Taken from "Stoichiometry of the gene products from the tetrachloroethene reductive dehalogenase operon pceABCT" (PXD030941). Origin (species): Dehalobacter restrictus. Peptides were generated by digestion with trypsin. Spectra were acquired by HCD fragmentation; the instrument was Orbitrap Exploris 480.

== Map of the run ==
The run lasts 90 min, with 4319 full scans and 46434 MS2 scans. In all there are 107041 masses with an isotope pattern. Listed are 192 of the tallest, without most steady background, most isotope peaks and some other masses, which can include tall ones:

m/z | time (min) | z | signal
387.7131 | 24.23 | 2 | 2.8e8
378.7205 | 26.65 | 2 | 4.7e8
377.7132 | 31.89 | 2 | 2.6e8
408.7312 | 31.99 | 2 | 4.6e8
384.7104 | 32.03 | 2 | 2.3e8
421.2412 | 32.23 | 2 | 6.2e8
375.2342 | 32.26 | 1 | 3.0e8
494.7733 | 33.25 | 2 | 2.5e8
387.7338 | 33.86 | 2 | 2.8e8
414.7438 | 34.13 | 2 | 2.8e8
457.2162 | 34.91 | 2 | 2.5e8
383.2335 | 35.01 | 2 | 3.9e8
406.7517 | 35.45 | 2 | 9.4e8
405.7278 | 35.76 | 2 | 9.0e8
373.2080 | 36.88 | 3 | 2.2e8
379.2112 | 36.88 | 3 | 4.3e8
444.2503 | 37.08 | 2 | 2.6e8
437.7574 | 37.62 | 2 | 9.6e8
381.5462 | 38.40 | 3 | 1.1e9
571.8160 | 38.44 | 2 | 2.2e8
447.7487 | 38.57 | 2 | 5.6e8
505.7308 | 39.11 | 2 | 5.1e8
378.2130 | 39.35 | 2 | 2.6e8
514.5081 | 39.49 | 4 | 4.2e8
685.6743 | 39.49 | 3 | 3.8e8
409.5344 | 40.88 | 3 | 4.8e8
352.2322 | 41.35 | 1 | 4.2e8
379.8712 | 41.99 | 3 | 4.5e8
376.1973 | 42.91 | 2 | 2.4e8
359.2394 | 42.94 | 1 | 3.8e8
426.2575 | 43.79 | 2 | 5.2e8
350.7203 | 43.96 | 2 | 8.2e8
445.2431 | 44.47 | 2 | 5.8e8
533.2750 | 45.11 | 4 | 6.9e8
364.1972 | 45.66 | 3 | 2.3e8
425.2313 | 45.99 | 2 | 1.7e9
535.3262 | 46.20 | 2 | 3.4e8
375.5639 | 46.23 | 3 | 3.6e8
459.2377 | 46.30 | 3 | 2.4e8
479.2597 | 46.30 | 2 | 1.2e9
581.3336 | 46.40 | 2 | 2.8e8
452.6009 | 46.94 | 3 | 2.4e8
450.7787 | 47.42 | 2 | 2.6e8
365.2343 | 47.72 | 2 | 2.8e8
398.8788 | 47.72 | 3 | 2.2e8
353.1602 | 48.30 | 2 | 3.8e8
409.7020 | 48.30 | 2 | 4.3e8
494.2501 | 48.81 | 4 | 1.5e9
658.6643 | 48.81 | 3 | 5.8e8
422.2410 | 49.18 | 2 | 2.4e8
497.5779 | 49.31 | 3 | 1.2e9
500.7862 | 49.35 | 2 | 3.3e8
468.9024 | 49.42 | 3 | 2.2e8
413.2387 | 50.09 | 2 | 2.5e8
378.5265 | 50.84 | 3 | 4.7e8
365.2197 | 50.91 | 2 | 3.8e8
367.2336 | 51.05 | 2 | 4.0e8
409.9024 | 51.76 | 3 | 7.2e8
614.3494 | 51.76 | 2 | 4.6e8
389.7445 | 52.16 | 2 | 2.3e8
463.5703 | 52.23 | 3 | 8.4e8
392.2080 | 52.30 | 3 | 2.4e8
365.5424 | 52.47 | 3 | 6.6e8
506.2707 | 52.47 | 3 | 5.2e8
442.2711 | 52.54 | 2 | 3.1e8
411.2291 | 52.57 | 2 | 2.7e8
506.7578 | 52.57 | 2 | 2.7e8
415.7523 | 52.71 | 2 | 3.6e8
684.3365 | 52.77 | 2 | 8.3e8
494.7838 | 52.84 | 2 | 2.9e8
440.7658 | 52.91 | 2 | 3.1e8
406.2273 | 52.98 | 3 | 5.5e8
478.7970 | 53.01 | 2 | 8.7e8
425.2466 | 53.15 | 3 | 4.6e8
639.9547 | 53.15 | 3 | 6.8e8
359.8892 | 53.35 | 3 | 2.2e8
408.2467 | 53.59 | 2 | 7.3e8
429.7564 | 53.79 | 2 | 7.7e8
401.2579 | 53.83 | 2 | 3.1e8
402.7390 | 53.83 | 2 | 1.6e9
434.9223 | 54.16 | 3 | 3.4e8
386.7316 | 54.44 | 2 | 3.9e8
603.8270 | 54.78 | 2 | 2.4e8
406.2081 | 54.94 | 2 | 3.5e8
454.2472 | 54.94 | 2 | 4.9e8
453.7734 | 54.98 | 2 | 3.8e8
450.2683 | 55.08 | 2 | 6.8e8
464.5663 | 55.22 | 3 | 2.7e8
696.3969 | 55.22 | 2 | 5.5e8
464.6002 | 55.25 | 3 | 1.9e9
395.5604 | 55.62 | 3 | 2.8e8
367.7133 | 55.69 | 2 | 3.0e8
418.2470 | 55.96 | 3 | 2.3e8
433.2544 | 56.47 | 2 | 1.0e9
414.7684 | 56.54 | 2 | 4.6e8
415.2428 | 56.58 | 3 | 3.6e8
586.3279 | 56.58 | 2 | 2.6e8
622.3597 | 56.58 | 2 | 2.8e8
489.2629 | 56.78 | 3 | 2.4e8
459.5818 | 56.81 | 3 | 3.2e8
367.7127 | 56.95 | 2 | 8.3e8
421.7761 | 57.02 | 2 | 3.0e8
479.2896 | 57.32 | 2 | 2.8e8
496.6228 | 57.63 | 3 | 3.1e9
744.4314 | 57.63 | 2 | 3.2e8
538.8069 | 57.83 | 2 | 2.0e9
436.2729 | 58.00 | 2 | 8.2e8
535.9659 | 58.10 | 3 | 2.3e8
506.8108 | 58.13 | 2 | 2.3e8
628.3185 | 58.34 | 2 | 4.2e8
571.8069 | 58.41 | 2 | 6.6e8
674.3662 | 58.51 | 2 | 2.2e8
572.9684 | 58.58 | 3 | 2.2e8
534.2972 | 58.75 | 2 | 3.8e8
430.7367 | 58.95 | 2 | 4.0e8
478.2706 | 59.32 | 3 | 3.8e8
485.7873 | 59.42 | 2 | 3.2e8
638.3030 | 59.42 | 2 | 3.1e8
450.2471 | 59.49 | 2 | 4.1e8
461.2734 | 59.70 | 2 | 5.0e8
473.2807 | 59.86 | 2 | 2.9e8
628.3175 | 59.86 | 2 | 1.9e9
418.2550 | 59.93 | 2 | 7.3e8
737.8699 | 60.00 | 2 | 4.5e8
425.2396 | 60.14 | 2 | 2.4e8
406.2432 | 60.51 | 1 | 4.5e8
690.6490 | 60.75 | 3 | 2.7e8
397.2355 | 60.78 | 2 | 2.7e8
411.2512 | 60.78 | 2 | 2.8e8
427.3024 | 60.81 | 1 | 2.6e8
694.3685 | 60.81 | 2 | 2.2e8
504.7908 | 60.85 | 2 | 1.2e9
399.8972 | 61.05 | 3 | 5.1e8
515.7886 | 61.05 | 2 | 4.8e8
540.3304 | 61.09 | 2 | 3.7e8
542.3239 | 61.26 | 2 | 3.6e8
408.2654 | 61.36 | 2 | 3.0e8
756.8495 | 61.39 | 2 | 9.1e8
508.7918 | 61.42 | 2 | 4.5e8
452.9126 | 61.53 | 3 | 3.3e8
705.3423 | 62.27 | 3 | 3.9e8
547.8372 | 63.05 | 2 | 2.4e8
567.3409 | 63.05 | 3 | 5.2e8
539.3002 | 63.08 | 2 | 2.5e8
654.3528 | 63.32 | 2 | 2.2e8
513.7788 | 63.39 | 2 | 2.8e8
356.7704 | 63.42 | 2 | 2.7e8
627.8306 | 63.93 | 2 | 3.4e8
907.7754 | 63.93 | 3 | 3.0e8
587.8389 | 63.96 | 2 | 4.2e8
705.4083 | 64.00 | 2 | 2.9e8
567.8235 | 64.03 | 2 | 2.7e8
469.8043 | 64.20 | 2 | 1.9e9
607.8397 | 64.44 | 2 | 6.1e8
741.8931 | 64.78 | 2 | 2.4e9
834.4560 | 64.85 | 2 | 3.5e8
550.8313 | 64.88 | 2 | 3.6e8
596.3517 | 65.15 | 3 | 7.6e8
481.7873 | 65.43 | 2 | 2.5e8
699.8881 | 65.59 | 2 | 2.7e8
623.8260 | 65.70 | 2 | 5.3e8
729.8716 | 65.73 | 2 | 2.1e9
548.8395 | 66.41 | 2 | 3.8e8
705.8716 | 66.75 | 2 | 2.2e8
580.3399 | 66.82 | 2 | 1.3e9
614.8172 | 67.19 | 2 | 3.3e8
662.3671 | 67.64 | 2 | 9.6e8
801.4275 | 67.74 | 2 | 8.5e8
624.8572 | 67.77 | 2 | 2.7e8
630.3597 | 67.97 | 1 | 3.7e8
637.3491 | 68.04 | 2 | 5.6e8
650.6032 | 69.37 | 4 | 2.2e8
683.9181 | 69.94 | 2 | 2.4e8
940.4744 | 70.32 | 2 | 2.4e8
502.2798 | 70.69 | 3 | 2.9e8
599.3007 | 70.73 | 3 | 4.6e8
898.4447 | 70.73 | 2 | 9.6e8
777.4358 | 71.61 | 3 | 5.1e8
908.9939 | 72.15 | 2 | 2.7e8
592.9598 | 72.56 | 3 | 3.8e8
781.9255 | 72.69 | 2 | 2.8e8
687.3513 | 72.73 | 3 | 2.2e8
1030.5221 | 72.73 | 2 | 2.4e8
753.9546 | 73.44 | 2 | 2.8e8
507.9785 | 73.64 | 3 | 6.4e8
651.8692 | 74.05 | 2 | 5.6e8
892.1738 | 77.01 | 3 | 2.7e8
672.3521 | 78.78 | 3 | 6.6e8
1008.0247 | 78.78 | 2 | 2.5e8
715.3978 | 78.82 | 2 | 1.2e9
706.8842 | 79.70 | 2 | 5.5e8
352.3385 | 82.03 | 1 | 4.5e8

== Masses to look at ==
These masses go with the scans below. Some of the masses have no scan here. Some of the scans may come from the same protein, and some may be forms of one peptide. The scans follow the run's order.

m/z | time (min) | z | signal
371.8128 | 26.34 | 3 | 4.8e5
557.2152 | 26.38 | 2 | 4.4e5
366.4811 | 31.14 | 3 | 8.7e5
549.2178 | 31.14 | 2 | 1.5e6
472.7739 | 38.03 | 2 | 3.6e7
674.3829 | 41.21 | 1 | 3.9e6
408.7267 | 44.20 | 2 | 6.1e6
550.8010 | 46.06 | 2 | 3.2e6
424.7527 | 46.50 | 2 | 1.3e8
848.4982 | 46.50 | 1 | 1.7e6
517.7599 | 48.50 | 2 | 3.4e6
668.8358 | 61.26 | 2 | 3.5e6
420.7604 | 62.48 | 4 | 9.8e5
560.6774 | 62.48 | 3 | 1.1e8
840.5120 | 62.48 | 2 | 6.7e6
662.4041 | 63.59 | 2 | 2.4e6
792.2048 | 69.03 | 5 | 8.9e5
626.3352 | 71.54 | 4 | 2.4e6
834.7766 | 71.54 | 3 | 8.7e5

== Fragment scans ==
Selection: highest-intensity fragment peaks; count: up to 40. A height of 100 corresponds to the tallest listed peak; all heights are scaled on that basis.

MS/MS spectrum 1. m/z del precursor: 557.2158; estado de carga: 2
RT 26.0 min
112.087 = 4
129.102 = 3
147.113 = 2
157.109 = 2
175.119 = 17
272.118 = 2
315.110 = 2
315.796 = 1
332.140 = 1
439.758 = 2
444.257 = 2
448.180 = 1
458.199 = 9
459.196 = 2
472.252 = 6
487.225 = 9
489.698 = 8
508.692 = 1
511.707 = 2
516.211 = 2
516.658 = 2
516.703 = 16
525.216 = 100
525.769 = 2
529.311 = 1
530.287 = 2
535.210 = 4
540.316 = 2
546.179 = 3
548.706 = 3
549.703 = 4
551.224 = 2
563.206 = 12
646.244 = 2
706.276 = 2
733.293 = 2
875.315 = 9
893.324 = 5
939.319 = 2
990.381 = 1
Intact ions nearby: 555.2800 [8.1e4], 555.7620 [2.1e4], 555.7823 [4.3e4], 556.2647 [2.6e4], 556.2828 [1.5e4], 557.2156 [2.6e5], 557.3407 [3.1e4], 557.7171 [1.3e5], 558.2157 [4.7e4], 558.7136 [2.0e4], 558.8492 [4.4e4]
Proposed sequence: RC(cam)MDM(ox)NDR
Confidence in the match: probable
Also possible: n/a
Ions assigned: 525.216 -> precursor-CH4SO^2+, 175.119 -> y1, 563.206 -> b4, 487.225 -> y4-CH4SO, 875.315 -> b7-CH4SO, 893.324 -> y7-CH4SO, 112.087 -> immonium R-NH3, 535.210 -> a4, 546.179 -> b4-NH3, 548.706 -> precursor-NH3^2+, 157.109 -> y1-H2O, 551.224 -> y4, 646.244 -> b5-CH4SO, 733.293 -> y6-CH4SO, 939.319 -> b7, 448.180 -> b3

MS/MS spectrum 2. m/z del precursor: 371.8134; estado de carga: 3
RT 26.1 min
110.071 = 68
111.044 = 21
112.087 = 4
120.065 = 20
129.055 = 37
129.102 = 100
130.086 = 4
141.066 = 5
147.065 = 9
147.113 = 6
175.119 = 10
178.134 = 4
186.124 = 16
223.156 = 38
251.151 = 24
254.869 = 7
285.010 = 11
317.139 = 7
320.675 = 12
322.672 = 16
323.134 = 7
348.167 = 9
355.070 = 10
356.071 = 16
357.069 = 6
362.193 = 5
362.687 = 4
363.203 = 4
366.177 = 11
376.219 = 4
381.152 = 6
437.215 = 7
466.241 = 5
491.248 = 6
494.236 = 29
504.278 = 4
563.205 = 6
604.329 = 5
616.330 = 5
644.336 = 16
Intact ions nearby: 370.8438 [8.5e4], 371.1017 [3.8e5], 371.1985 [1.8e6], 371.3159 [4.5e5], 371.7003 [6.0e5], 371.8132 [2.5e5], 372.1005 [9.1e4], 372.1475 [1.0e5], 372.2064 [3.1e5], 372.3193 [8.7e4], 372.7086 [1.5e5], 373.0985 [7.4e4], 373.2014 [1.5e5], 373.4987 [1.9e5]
Proposed sequence: RC(cam)MDM(ox)NDR
Confidence in the match: probable
Also possible: n/a
Ions assigned: 175.119 -> y1, 317.139 -> b2, 563.205 -> b4, 112.087 -> immonium R-NH3

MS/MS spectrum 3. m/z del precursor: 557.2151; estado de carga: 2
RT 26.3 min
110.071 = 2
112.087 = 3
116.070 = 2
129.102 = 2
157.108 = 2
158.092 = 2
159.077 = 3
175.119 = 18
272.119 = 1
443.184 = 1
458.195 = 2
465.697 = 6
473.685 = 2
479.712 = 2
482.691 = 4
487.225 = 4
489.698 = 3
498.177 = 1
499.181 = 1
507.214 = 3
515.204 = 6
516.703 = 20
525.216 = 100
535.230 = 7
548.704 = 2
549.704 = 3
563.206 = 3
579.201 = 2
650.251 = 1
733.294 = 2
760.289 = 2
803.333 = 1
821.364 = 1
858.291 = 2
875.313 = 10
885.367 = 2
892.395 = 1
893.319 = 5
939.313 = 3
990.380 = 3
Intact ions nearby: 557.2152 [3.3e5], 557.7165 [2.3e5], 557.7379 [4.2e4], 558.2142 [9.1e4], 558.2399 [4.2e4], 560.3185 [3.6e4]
Proposed sequence: RC(cam)M(ox)DMNDR
Confidence in the match: probable
Also possible: n/a
Ions assigned: 525.216 -> precursor-CH4SO^2+, 175.119 -> y1, 875.313 -> b7-CH4SO, 535.230 -> y4, 515.204 -> b4-CH4SO, 893.319 -> y7-CH4SO, 112.087 -> immonium R-NH3, 939.313 -> b7, 579.201 -> b4, 157.108 -> y1-H2O, 548.704 -> precursor-NH3^2+, 733.294 -> y6-CH4SO, 760.289 -> b6-CH4SO, 158.092 -> y1-NH3, 650.251 -> y5

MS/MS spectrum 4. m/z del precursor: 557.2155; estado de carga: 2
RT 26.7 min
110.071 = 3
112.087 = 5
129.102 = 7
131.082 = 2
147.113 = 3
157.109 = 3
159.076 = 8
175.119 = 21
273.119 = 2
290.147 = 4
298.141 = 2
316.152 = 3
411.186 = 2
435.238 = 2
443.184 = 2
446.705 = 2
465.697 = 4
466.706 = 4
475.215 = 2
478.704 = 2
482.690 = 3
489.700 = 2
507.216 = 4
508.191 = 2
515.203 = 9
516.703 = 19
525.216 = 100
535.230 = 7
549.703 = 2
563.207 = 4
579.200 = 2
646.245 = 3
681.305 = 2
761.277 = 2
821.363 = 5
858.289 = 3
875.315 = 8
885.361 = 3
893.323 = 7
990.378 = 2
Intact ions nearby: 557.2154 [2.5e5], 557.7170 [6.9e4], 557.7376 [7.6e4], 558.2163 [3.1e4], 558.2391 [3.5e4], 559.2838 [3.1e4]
Same precursor as scan 3 and at about the same time. Shared peaks include that scan's b4, y1 and y4.
Proposed sequence: RC(cam)M(ox)DMNDR
Confidence in the match: probable
Also possible: n/a
Ions assigned: 525.216 -> precursor-CH4SO^2+, 175.119 -> y1, 515.203 -> b4-CH4SO, 875.315 -> b7-CH4SO, 535.230 -> y4, 893.323 -> y7-CH4SO, 112.087 -> immonium R-NH3, 290.147 -> y2, 157.109 -> y1-H2O, 646.245 -> b5-CH4SO, 273.119 -> y2-NH3, 579.200 -> b4

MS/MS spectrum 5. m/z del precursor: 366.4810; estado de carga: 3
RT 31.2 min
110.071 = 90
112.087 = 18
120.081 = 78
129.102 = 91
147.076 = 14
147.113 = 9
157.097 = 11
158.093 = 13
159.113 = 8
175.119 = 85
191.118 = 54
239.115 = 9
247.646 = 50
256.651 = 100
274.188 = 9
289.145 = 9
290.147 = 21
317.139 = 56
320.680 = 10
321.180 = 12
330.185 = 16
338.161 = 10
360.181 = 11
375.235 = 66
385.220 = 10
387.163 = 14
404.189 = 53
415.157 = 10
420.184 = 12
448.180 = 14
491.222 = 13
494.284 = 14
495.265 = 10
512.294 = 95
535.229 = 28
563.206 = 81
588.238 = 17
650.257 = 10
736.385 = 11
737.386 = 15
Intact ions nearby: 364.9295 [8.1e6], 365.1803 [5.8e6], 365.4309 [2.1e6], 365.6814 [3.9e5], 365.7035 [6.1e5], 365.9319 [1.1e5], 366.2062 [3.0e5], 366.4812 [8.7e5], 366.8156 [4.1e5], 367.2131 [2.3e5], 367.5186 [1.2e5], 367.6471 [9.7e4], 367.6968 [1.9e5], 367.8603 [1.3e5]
Against scan 3, the neutral mass is about 15.99 Da lighter. Shared peaks include that scan's y1, y4 and y5. Shifted by that mass: that scan's b4 to 563.206.
Proposed sequence: RC(cam)MDMNDR
Confidence in the match: secure
Also possible: n/a
Ions assigned: 175.119 -> y1, 563.206 -> b4, 317.139 -> b2, 404.189 -> y3, 535.229 -> y4, 290.147 -> y2, 112.087 -> immonium R-NH3, 448.180 -> b3, 387.163 -> y3-NH3, 158.093 -> y1-NH3, 420.184 -> a3, 650.257 -> y5, 289.145 -> a2

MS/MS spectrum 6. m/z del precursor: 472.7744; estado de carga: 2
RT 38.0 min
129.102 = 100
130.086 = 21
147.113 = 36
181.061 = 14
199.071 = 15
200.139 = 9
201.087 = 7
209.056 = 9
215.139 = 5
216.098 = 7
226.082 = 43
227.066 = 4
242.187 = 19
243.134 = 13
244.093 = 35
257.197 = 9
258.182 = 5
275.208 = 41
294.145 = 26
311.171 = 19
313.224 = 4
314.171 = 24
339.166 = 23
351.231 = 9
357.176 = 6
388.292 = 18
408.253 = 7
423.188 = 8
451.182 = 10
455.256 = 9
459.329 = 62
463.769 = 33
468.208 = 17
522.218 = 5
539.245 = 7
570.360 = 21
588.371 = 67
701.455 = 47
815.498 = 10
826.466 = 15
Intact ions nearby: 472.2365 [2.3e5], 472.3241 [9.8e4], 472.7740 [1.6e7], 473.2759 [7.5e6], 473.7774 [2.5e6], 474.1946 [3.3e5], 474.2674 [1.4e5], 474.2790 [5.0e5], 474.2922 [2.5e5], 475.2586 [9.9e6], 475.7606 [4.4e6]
Proposed sequence: ENLEALKK
Confidence in the match: secure
Also possible: n/a
Ions assigned: 129.102 -> y1-H2O, 588.371 -> y5, 459.329 -> y4, 701.455 -> y6, 226.082 -> b2-H2O, 275.208 -> y2, 147.113 -> y1, 244.093 -> b2, 463.769 -> precursor-H2O^2+, 314.171 -> LEA internal, 339.166 -> b3-H2O, 570.360 -> y5-H2O, 130.086 -> y1-NH3, 242.187 -> LK internal, 388.292 -> y3, 468.208 -> b4-H2O, 243.134 -> LE internal, 815.498 -> y7, 257.197 -> y2-H2O, 351.231 -> y6^2+, 408.253 -> y7^2+, 201.087 -> EA internal, 539.245 -> b5-H2O, 216.098 -> a2, 357.176 -> b3, 215.139 -> LE-CO internal, 258.182 -> y2-NH3, 227.066 -> b2-NH3, 313.224 -> ALK internal

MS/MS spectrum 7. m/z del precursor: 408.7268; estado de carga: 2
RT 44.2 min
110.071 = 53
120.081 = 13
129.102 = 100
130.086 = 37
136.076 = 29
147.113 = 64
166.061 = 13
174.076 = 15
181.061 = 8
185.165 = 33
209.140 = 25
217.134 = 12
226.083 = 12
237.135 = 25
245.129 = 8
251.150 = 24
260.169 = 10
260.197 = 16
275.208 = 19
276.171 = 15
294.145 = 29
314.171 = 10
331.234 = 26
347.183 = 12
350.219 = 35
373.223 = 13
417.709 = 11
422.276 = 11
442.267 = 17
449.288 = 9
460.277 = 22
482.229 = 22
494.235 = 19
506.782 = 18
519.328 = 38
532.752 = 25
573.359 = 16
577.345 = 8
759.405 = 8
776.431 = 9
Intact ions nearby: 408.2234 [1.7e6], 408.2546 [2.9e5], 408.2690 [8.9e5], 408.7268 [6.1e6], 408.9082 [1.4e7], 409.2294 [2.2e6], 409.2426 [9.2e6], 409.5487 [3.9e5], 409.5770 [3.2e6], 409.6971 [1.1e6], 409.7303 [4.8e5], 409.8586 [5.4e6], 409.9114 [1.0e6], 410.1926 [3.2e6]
Relative to scan 6, the neutral mass is about 128.10 Da lighter. Shared peaks include that scan's y1. Moved by the same mass: that scan's y3 to 260.197 (y2 here), y4 to 331.234 (y3 here), y5 to 460.277 (y4 here), y6 to 573.359 (y5 here).
Proposed sequence: ENLEALK
Confidence in the match: secure
Also possible: n/a
Ions assigned: 129.102 -> y1-H2O, 147.113 -> y1, 130.086 -> y1-NH3, 331.234 -> y3, 460.277 -> y4, 442.267 -> y4-H2O, 260.197 -> y2, 573.359 -> y5, 226.083 -> b2-H2O, 314.171 -> LEA internal
Probable second peptide in the scan: VIHVQEPFKK, charge 3, m/z 408.91; its peaks: 275.208 -> y2, 350.219 -> b3, 422.276 -> y3, 449.288 -> b4, 519.328 -> y4, 577.345 -> b5, 776.431 -> y6

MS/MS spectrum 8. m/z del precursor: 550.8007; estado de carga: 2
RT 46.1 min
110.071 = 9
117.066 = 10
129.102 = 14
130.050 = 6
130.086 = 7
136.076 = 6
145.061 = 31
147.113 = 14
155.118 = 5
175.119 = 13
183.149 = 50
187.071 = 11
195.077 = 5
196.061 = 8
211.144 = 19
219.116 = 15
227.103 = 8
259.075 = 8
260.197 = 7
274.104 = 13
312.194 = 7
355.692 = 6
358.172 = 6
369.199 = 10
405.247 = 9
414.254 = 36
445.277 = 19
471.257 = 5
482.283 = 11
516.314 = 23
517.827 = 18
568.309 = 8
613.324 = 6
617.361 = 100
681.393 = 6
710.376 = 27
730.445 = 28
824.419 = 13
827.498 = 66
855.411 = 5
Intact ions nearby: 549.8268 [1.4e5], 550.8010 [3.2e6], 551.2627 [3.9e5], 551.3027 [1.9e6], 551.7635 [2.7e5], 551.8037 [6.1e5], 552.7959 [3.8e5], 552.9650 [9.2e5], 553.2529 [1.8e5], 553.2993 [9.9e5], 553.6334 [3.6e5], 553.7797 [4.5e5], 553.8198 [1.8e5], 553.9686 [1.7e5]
Proposed sequence: SGEPITAGQLK
Confidence in the match: secure
Also possible: n/a
Ions assigned: 617.361 -> y6, 827.498 -> y8, 183.149 -> PI-CO internal, 414.254 -> y8^2+, 145.061 -> b2, 730.445 -> y7, 516.314 -> y5, 445.277 -> y4, 211.144 -> PI internal, 129.102 -> y1-H2O, 147.113 -> y1, 274.104 -> b3, 187.071 -> GE internal, 117.066 -> a2, 405.247 -> y8-H2O^2+, 568.309 -> PITAGQ internal, 227.103 -> EP internal, 260.197 -> y2, 312.194 -> PIT internal, 130.086 -> y1-NH3, 358.172 -> TAGQ internal

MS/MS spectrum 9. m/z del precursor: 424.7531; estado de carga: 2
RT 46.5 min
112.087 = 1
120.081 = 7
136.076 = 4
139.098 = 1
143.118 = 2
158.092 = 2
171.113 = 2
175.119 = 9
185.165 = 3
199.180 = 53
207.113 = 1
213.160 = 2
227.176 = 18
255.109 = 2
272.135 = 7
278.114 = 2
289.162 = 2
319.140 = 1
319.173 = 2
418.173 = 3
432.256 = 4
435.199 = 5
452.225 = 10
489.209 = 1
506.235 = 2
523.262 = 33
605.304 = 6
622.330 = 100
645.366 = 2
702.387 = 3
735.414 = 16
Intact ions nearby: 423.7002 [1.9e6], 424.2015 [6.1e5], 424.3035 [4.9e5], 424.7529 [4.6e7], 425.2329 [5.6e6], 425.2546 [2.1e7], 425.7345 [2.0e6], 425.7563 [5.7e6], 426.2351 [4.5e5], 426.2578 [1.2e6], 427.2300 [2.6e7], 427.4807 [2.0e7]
Proposed sequence: IIVAYNR
Confidence in the match: secure
Also possible: n/a
Ions assigned: 622.330 -> y5, 199.180 -> a2, 523.262 -> y4, 227.176 -> b2, 735.414 -> y6, 452.225 -> y3, 175.119 -> y1, 272.135 -> y2-NH3, 605.304 -> y5-NH3, 435.199 -> y3-NH3, 136.076 -> immonium Y, 185.165 -> IV-CO internal, 506.235 -> y4-NH3, 289.162 -> y2, 171.113 -> VA internal, 143.118 -> VA-CO internal, 278.114 -> YN internal, 213.160 -> IV internal, 158.092 -> y1-NH3, 112.087 -> immonium R-NH3
Probable second peptide in the scan: FGNVLGSR, charge 2, m/z 425.23; its peaks: 319.140 -> b3, 319.173 -> y3, 432.256 -> y4, 645.366 -> y6, 702.387 -> y7

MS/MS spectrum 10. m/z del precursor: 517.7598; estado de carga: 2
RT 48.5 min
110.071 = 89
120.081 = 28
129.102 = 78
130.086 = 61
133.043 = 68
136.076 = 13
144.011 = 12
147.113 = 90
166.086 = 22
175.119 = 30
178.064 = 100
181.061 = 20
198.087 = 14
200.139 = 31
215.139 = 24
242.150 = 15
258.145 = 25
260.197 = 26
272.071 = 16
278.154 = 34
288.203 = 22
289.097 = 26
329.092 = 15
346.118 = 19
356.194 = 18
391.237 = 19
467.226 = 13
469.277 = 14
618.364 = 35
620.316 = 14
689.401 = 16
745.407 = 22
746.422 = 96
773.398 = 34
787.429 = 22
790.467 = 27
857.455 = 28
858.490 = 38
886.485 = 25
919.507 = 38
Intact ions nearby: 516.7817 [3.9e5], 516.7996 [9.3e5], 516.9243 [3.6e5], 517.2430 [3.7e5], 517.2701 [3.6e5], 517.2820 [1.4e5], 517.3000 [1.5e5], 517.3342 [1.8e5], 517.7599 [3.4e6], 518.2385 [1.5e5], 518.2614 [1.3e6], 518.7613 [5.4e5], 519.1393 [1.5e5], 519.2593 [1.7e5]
Proposed sequence: C(cam)QGAVGALMK
Confidence in the match: secure
Also possible: n/a
Ions assigned: 746.422 -> y8, 147.113 -> y1, 129.102 -> y1-H2O, 133.043 -> a1, 130.086 -> y1-NH3, 618.364 -> y6, 278.154 -> y2, 857.455 -> y9-NH3, 289.097 -> b2, 391.237 -> y3, 346.118 -> b3, 356.194 -> QGAV internal, 272.071 -> b2-NH3, 689.401 -> y7, 242.150 -> GAL internal, 329.092 -> b3-NH3

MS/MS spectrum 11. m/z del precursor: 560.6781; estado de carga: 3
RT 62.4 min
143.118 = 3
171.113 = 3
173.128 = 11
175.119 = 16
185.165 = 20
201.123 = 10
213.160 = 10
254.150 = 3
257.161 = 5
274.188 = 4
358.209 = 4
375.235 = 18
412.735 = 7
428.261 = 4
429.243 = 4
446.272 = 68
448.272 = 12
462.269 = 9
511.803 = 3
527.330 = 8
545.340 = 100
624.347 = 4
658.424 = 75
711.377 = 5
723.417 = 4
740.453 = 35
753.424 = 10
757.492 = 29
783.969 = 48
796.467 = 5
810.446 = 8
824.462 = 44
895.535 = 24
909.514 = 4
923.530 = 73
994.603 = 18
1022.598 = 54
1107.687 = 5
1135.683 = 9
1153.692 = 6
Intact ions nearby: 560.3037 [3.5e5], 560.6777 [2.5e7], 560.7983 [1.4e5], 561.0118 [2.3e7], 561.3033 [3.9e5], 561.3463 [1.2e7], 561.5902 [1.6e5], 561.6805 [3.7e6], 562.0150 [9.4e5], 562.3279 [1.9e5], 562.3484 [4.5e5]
Proposed sequence: LSGLRPEAVVIVATVR
Confidence in the match: secure
Also possible: n/a
Ions assigned: 545.340 -> y5, 658.424 -> y6, 923.530 -> b9, 446.272 -> y4, 1022.598 -> b10, 783.969 -> y15^2+, 824.462 -> b8, 740.453 -> y14^2+, 757.492 -> y7, 895.535 -> a9, 185.165 -> VI-CO internal, 375.235 -> y3, 994.603 -> a10, 175.119 -> y1, 173.128 -> a2, 213.160 -> VI internal, 753.424 -> b7, 201.123 -> b2, 462.269 -> b9^2+, 1135.683 -> b11, 527.330 -> b5, 412.735 -> b8^2+, 1153.692 -> y11, 796.467 -> a8, 257.161 -> y2-NH3, 1107.687 -> a11, 358.209 -> y3-NH3, 428.261 -> y4-H2O, 274.188 -> y2, 429.243 -> y4-NH3, 511.803 -> b10^2+, 171.113 -> GL internal, 143.118 -> GL-CO internal

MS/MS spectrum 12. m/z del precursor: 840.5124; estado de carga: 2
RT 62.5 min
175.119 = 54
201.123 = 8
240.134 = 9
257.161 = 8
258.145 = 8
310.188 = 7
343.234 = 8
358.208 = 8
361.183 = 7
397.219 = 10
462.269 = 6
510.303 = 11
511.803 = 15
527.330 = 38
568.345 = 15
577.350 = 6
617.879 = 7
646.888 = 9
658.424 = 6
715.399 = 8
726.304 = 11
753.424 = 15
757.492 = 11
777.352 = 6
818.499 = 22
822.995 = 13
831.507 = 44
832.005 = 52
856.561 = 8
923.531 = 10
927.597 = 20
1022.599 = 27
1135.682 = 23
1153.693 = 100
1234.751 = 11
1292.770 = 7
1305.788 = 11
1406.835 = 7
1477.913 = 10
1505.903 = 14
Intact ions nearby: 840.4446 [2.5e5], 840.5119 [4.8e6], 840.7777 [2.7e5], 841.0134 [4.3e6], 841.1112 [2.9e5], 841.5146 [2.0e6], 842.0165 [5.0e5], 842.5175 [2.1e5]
Same neutral mass as scan 11, in a different charge state and at about the same time. Recurring here: scan 11's b9^2+, b10, b10^2+, b11, y1, y6, y7 and y11.
Proposed sequence: LSGLRPEAVVIVATVR
Confidence in the match: secure
Also possible: n/a
Ions assigned: 1153.693 -> y11, 175.119 -> y1, 832.005 -> precursor-NH3^2+, 831.507 -> precursor-H2O^2+, 527.330 -> b5, 1022.599 -> b10, 1135.682 -> b11, 927.597 -> y9, 511.803 -> b10^2+, 568.345 -> b11^2+, 753.424 -> b7, 1505.903 -> b15, 1305.788 -> b13, 1234.751 -> b12, 757.492 -> y7, 510.303 -> b5-NH3, 923.531 -> b9, 1477.913 -> a15, 646.888 -> y12-NH3^2+, 240.134 -> b3-H2O, 258.145 -> b3, 201.123 -> b2, 358.208 -> y3-NH3, 856.561 -> y8, 257.161 -> y2-NH3, 1292.770 -> y12-NH3, 1406.835 -> b14, 617.879 -> b12^2+, 462.269 -> b9^2+, 658.424 -> y6, 577.350 -> y11^2+

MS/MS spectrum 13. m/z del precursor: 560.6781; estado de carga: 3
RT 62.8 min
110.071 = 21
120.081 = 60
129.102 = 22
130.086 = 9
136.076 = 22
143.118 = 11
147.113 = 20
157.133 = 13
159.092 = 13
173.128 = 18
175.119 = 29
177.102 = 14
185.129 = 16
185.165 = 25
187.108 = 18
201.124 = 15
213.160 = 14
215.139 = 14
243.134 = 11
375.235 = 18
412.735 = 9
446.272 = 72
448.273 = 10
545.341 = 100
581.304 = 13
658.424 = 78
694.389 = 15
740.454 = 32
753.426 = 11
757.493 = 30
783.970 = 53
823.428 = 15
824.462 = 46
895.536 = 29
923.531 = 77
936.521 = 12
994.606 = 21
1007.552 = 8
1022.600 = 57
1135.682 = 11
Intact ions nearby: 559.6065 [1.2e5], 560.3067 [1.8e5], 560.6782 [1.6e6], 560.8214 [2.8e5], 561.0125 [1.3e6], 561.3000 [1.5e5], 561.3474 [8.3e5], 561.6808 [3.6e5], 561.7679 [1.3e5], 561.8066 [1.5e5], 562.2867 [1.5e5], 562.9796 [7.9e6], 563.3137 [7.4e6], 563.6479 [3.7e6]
Same precursor as scan 11 and at about the same time. The peaks in common include that scan's y1, y3, y4, y5, y6, y7, y14^2+ and y15^2+.
Proposed sequence: LSGLRPEAVVIVATVR
Confidence in the match: secure
Also possible: n/a
Ions assigned: 545.341 -> y5, 658.424 -> y6, 923.531 -> b9, 446.272 -> y4, 1022.600 -> b10, 783.970 -> y15^2+, 824.462 -> b8, 740.454 -> y14^2+, 757.493 -> y7, 895.536 -> a9, 175.119 -> y1, 185.165 -> VI-CO internal, 994.606 -> a10, 173.128 -> a2, 375.235 -> y3, 201.124 -> b2, 213.160 -> VI internal, 1135.682 -> b11, 753.426 -> b7, 412.735 -> b8^2+
Probable second peptide in the scan: IALEITTGFR, charge 2, m/z 560.82; its peaks: 185.129 -> b2, 581.304 -> y5, 694.389 -> y6, 823.428 -> y7, 936.521 -> y8, 1007.552 -> y9

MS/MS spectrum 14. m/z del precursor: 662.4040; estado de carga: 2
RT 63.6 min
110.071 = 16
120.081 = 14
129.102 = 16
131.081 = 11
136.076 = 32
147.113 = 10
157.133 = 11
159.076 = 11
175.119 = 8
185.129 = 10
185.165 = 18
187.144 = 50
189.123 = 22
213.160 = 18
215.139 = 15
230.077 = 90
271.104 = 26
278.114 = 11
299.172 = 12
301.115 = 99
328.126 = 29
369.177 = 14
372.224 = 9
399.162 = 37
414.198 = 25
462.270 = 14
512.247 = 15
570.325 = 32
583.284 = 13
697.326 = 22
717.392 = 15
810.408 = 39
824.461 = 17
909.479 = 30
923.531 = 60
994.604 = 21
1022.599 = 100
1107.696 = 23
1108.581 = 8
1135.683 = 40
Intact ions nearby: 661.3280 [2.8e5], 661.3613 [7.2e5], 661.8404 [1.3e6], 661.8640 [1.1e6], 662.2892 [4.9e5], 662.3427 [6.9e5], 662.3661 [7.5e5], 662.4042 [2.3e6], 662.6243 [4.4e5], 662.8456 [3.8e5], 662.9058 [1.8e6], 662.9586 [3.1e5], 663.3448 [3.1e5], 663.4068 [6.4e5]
Relative to scan 12, this peptide measures about 356.22 Da lighter. Recurring here: that scan's b9, b9^2+, b10 and b11.
Proposed sequence: LSGLRPEAVVIVA
Confidence in the match: favoured
Also possible: n/a
Ions assigned: 1022.599 -> b10, 923.531 -> b9, 1135.683 -> b11, 189.123 -> y2, 994.604 -> a10, 824.461 -> b8, 462.270 -> b9^2+

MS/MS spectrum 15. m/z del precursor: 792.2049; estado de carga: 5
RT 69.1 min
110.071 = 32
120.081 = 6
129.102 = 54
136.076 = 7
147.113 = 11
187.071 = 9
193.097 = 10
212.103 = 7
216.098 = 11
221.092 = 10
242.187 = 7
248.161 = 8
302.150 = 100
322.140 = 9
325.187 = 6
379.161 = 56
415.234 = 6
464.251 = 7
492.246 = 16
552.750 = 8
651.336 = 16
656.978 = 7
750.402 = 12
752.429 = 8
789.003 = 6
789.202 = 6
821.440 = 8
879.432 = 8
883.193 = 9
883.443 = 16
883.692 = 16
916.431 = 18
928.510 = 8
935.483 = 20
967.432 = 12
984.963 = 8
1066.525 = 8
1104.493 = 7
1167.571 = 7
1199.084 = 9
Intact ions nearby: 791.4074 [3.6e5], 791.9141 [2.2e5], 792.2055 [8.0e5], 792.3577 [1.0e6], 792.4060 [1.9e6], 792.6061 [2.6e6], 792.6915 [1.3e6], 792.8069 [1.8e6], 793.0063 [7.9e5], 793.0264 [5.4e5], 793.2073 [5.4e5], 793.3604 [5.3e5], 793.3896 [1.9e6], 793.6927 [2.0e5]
Proposed sequence: DALKPNLVQTLEHTPAFIHGGPFANIAHGC(cam)NSVMATK
Confidence in the match: probable
Also possible: n/a
Ions assigned: 302.150 -> GPF internal, 129.102 -> y1-H2O, 110.071 -> immonium H, 916.431 -> y18^2+, 967.432 -> y9, 147.113 -> y1, 1199.084 -> y23^2+, 187.071 -> b2, 552.750 -> y10^2+, 752.429 -> b7, 984.963 -> y19^2+, 248.161 -> y2, 656.978 -> y19^3+, 1104.493 -> y10, 212.103 -> GGP internal, 120.081 -> immonium F, 325.187 -> PNL internal

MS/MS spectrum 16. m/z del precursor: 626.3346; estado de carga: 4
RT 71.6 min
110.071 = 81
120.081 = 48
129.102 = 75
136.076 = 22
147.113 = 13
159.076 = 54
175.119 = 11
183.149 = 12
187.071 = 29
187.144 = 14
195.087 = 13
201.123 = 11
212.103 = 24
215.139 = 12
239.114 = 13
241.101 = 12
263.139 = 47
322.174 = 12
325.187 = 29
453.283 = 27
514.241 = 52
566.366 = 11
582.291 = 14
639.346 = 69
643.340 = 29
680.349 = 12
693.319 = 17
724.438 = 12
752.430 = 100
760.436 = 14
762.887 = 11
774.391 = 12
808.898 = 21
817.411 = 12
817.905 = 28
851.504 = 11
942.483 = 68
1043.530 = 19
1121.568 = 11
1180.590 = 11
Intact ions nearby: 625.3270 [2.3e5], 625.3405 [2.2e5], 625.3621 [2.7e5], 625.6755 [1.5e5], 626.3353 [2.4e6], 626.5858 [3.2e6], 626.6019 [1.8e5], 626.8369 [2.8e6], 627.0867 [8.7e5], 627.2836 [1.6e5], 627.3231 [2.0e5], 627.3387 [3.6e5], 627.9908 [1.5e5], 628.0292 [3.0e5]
Proposed sequence: DALKPNLVQTLEHTPAFIHGGPF
Confidence in the match: probable
Also possible: n/a
Ions assigned: 752.430 -> b7, 110.071 -> immonium H, 639.346 -> b6, 942.483 -> y9, 159.076 -> a2, 514.241 -> y5, 120.081 -> immonium F, 263.139 -> y2, 187.071 -> b2, 325.187 -> PNL internal, 817.905 -> y15-NH3^2+, 453.283 -> LKPN internal, 212.103 -> PN internal, 1043.530 -> y10, 187.144 -> TL-CO internal, 195.087 -> HG internal, 239.114 -> HT internal, 774.391 -> y7, 817.411 -> y15-H2O^2+, 215.139 -> TL internal, 724.438 -> a7, 851.504 -> b8, 1180.590 -> y11

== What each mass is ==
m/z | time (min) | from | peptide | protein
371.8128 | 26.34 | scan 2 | RC(cam)MDM(ox)NDR | fhs
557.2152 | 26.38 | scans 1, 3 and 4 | RC(cam)MDM(ox)NDR | fhs
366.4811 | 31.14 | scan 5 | RC(cam)MDMNDR | fhs
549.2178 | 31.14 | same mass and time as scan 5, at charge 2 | RC(cam)MDMNDR | fhs
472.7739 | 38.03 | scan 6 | ENLEALKK | fhs
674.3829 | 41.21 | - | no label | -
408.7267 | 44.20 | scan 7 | ENLEALK | fhs
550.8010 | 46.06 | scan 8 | SGEPITAGQLK | fhs
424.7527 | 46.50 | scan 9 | IIVAYNR | fhs
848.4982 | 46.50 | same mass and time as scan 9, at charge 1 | IIVAYNR | fhs
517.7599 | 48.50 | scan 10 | C(cam)QGAVGALMK | fhs
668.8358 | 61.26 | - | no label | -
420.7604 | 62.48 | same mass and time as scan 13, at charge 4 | LSGLRPEAVVIVATVR | fhs
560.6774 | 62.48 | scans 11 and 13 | LSGLRPEAVVIVATVR | fhs
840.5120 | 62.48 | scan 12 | LSGLRPEAVVIVATVR | fhs
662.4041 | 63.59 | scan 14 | LSGLRPEAVVIVA (uncertain) | fhs, if the peptide is right
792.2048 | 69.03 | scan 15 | DALKPNLVQTLEHTPAFIHGGPFANIAHGC(cam)NSVMATK | fhs
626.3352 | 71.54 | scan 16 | DALKPNLVQTLEHTPAFIHGGPF | fhs
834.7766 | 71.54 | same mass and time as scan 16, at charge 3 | DALKPNLVQTLEHTPAFIHGGPF | fhs

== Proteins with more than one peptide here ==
- Scans 1, 2, 3, 4, 5, 6, 7, 8, 9, 10, 11, 12, 13, 15 and 16: 9 peptides of Formate--tetrahydrofolate ligase (fhs, A0A857DEV4). These scans cover residues 167-174, 224-288, 319-334 and 350-357 of its 558 residues. Scan 14 may belong here too.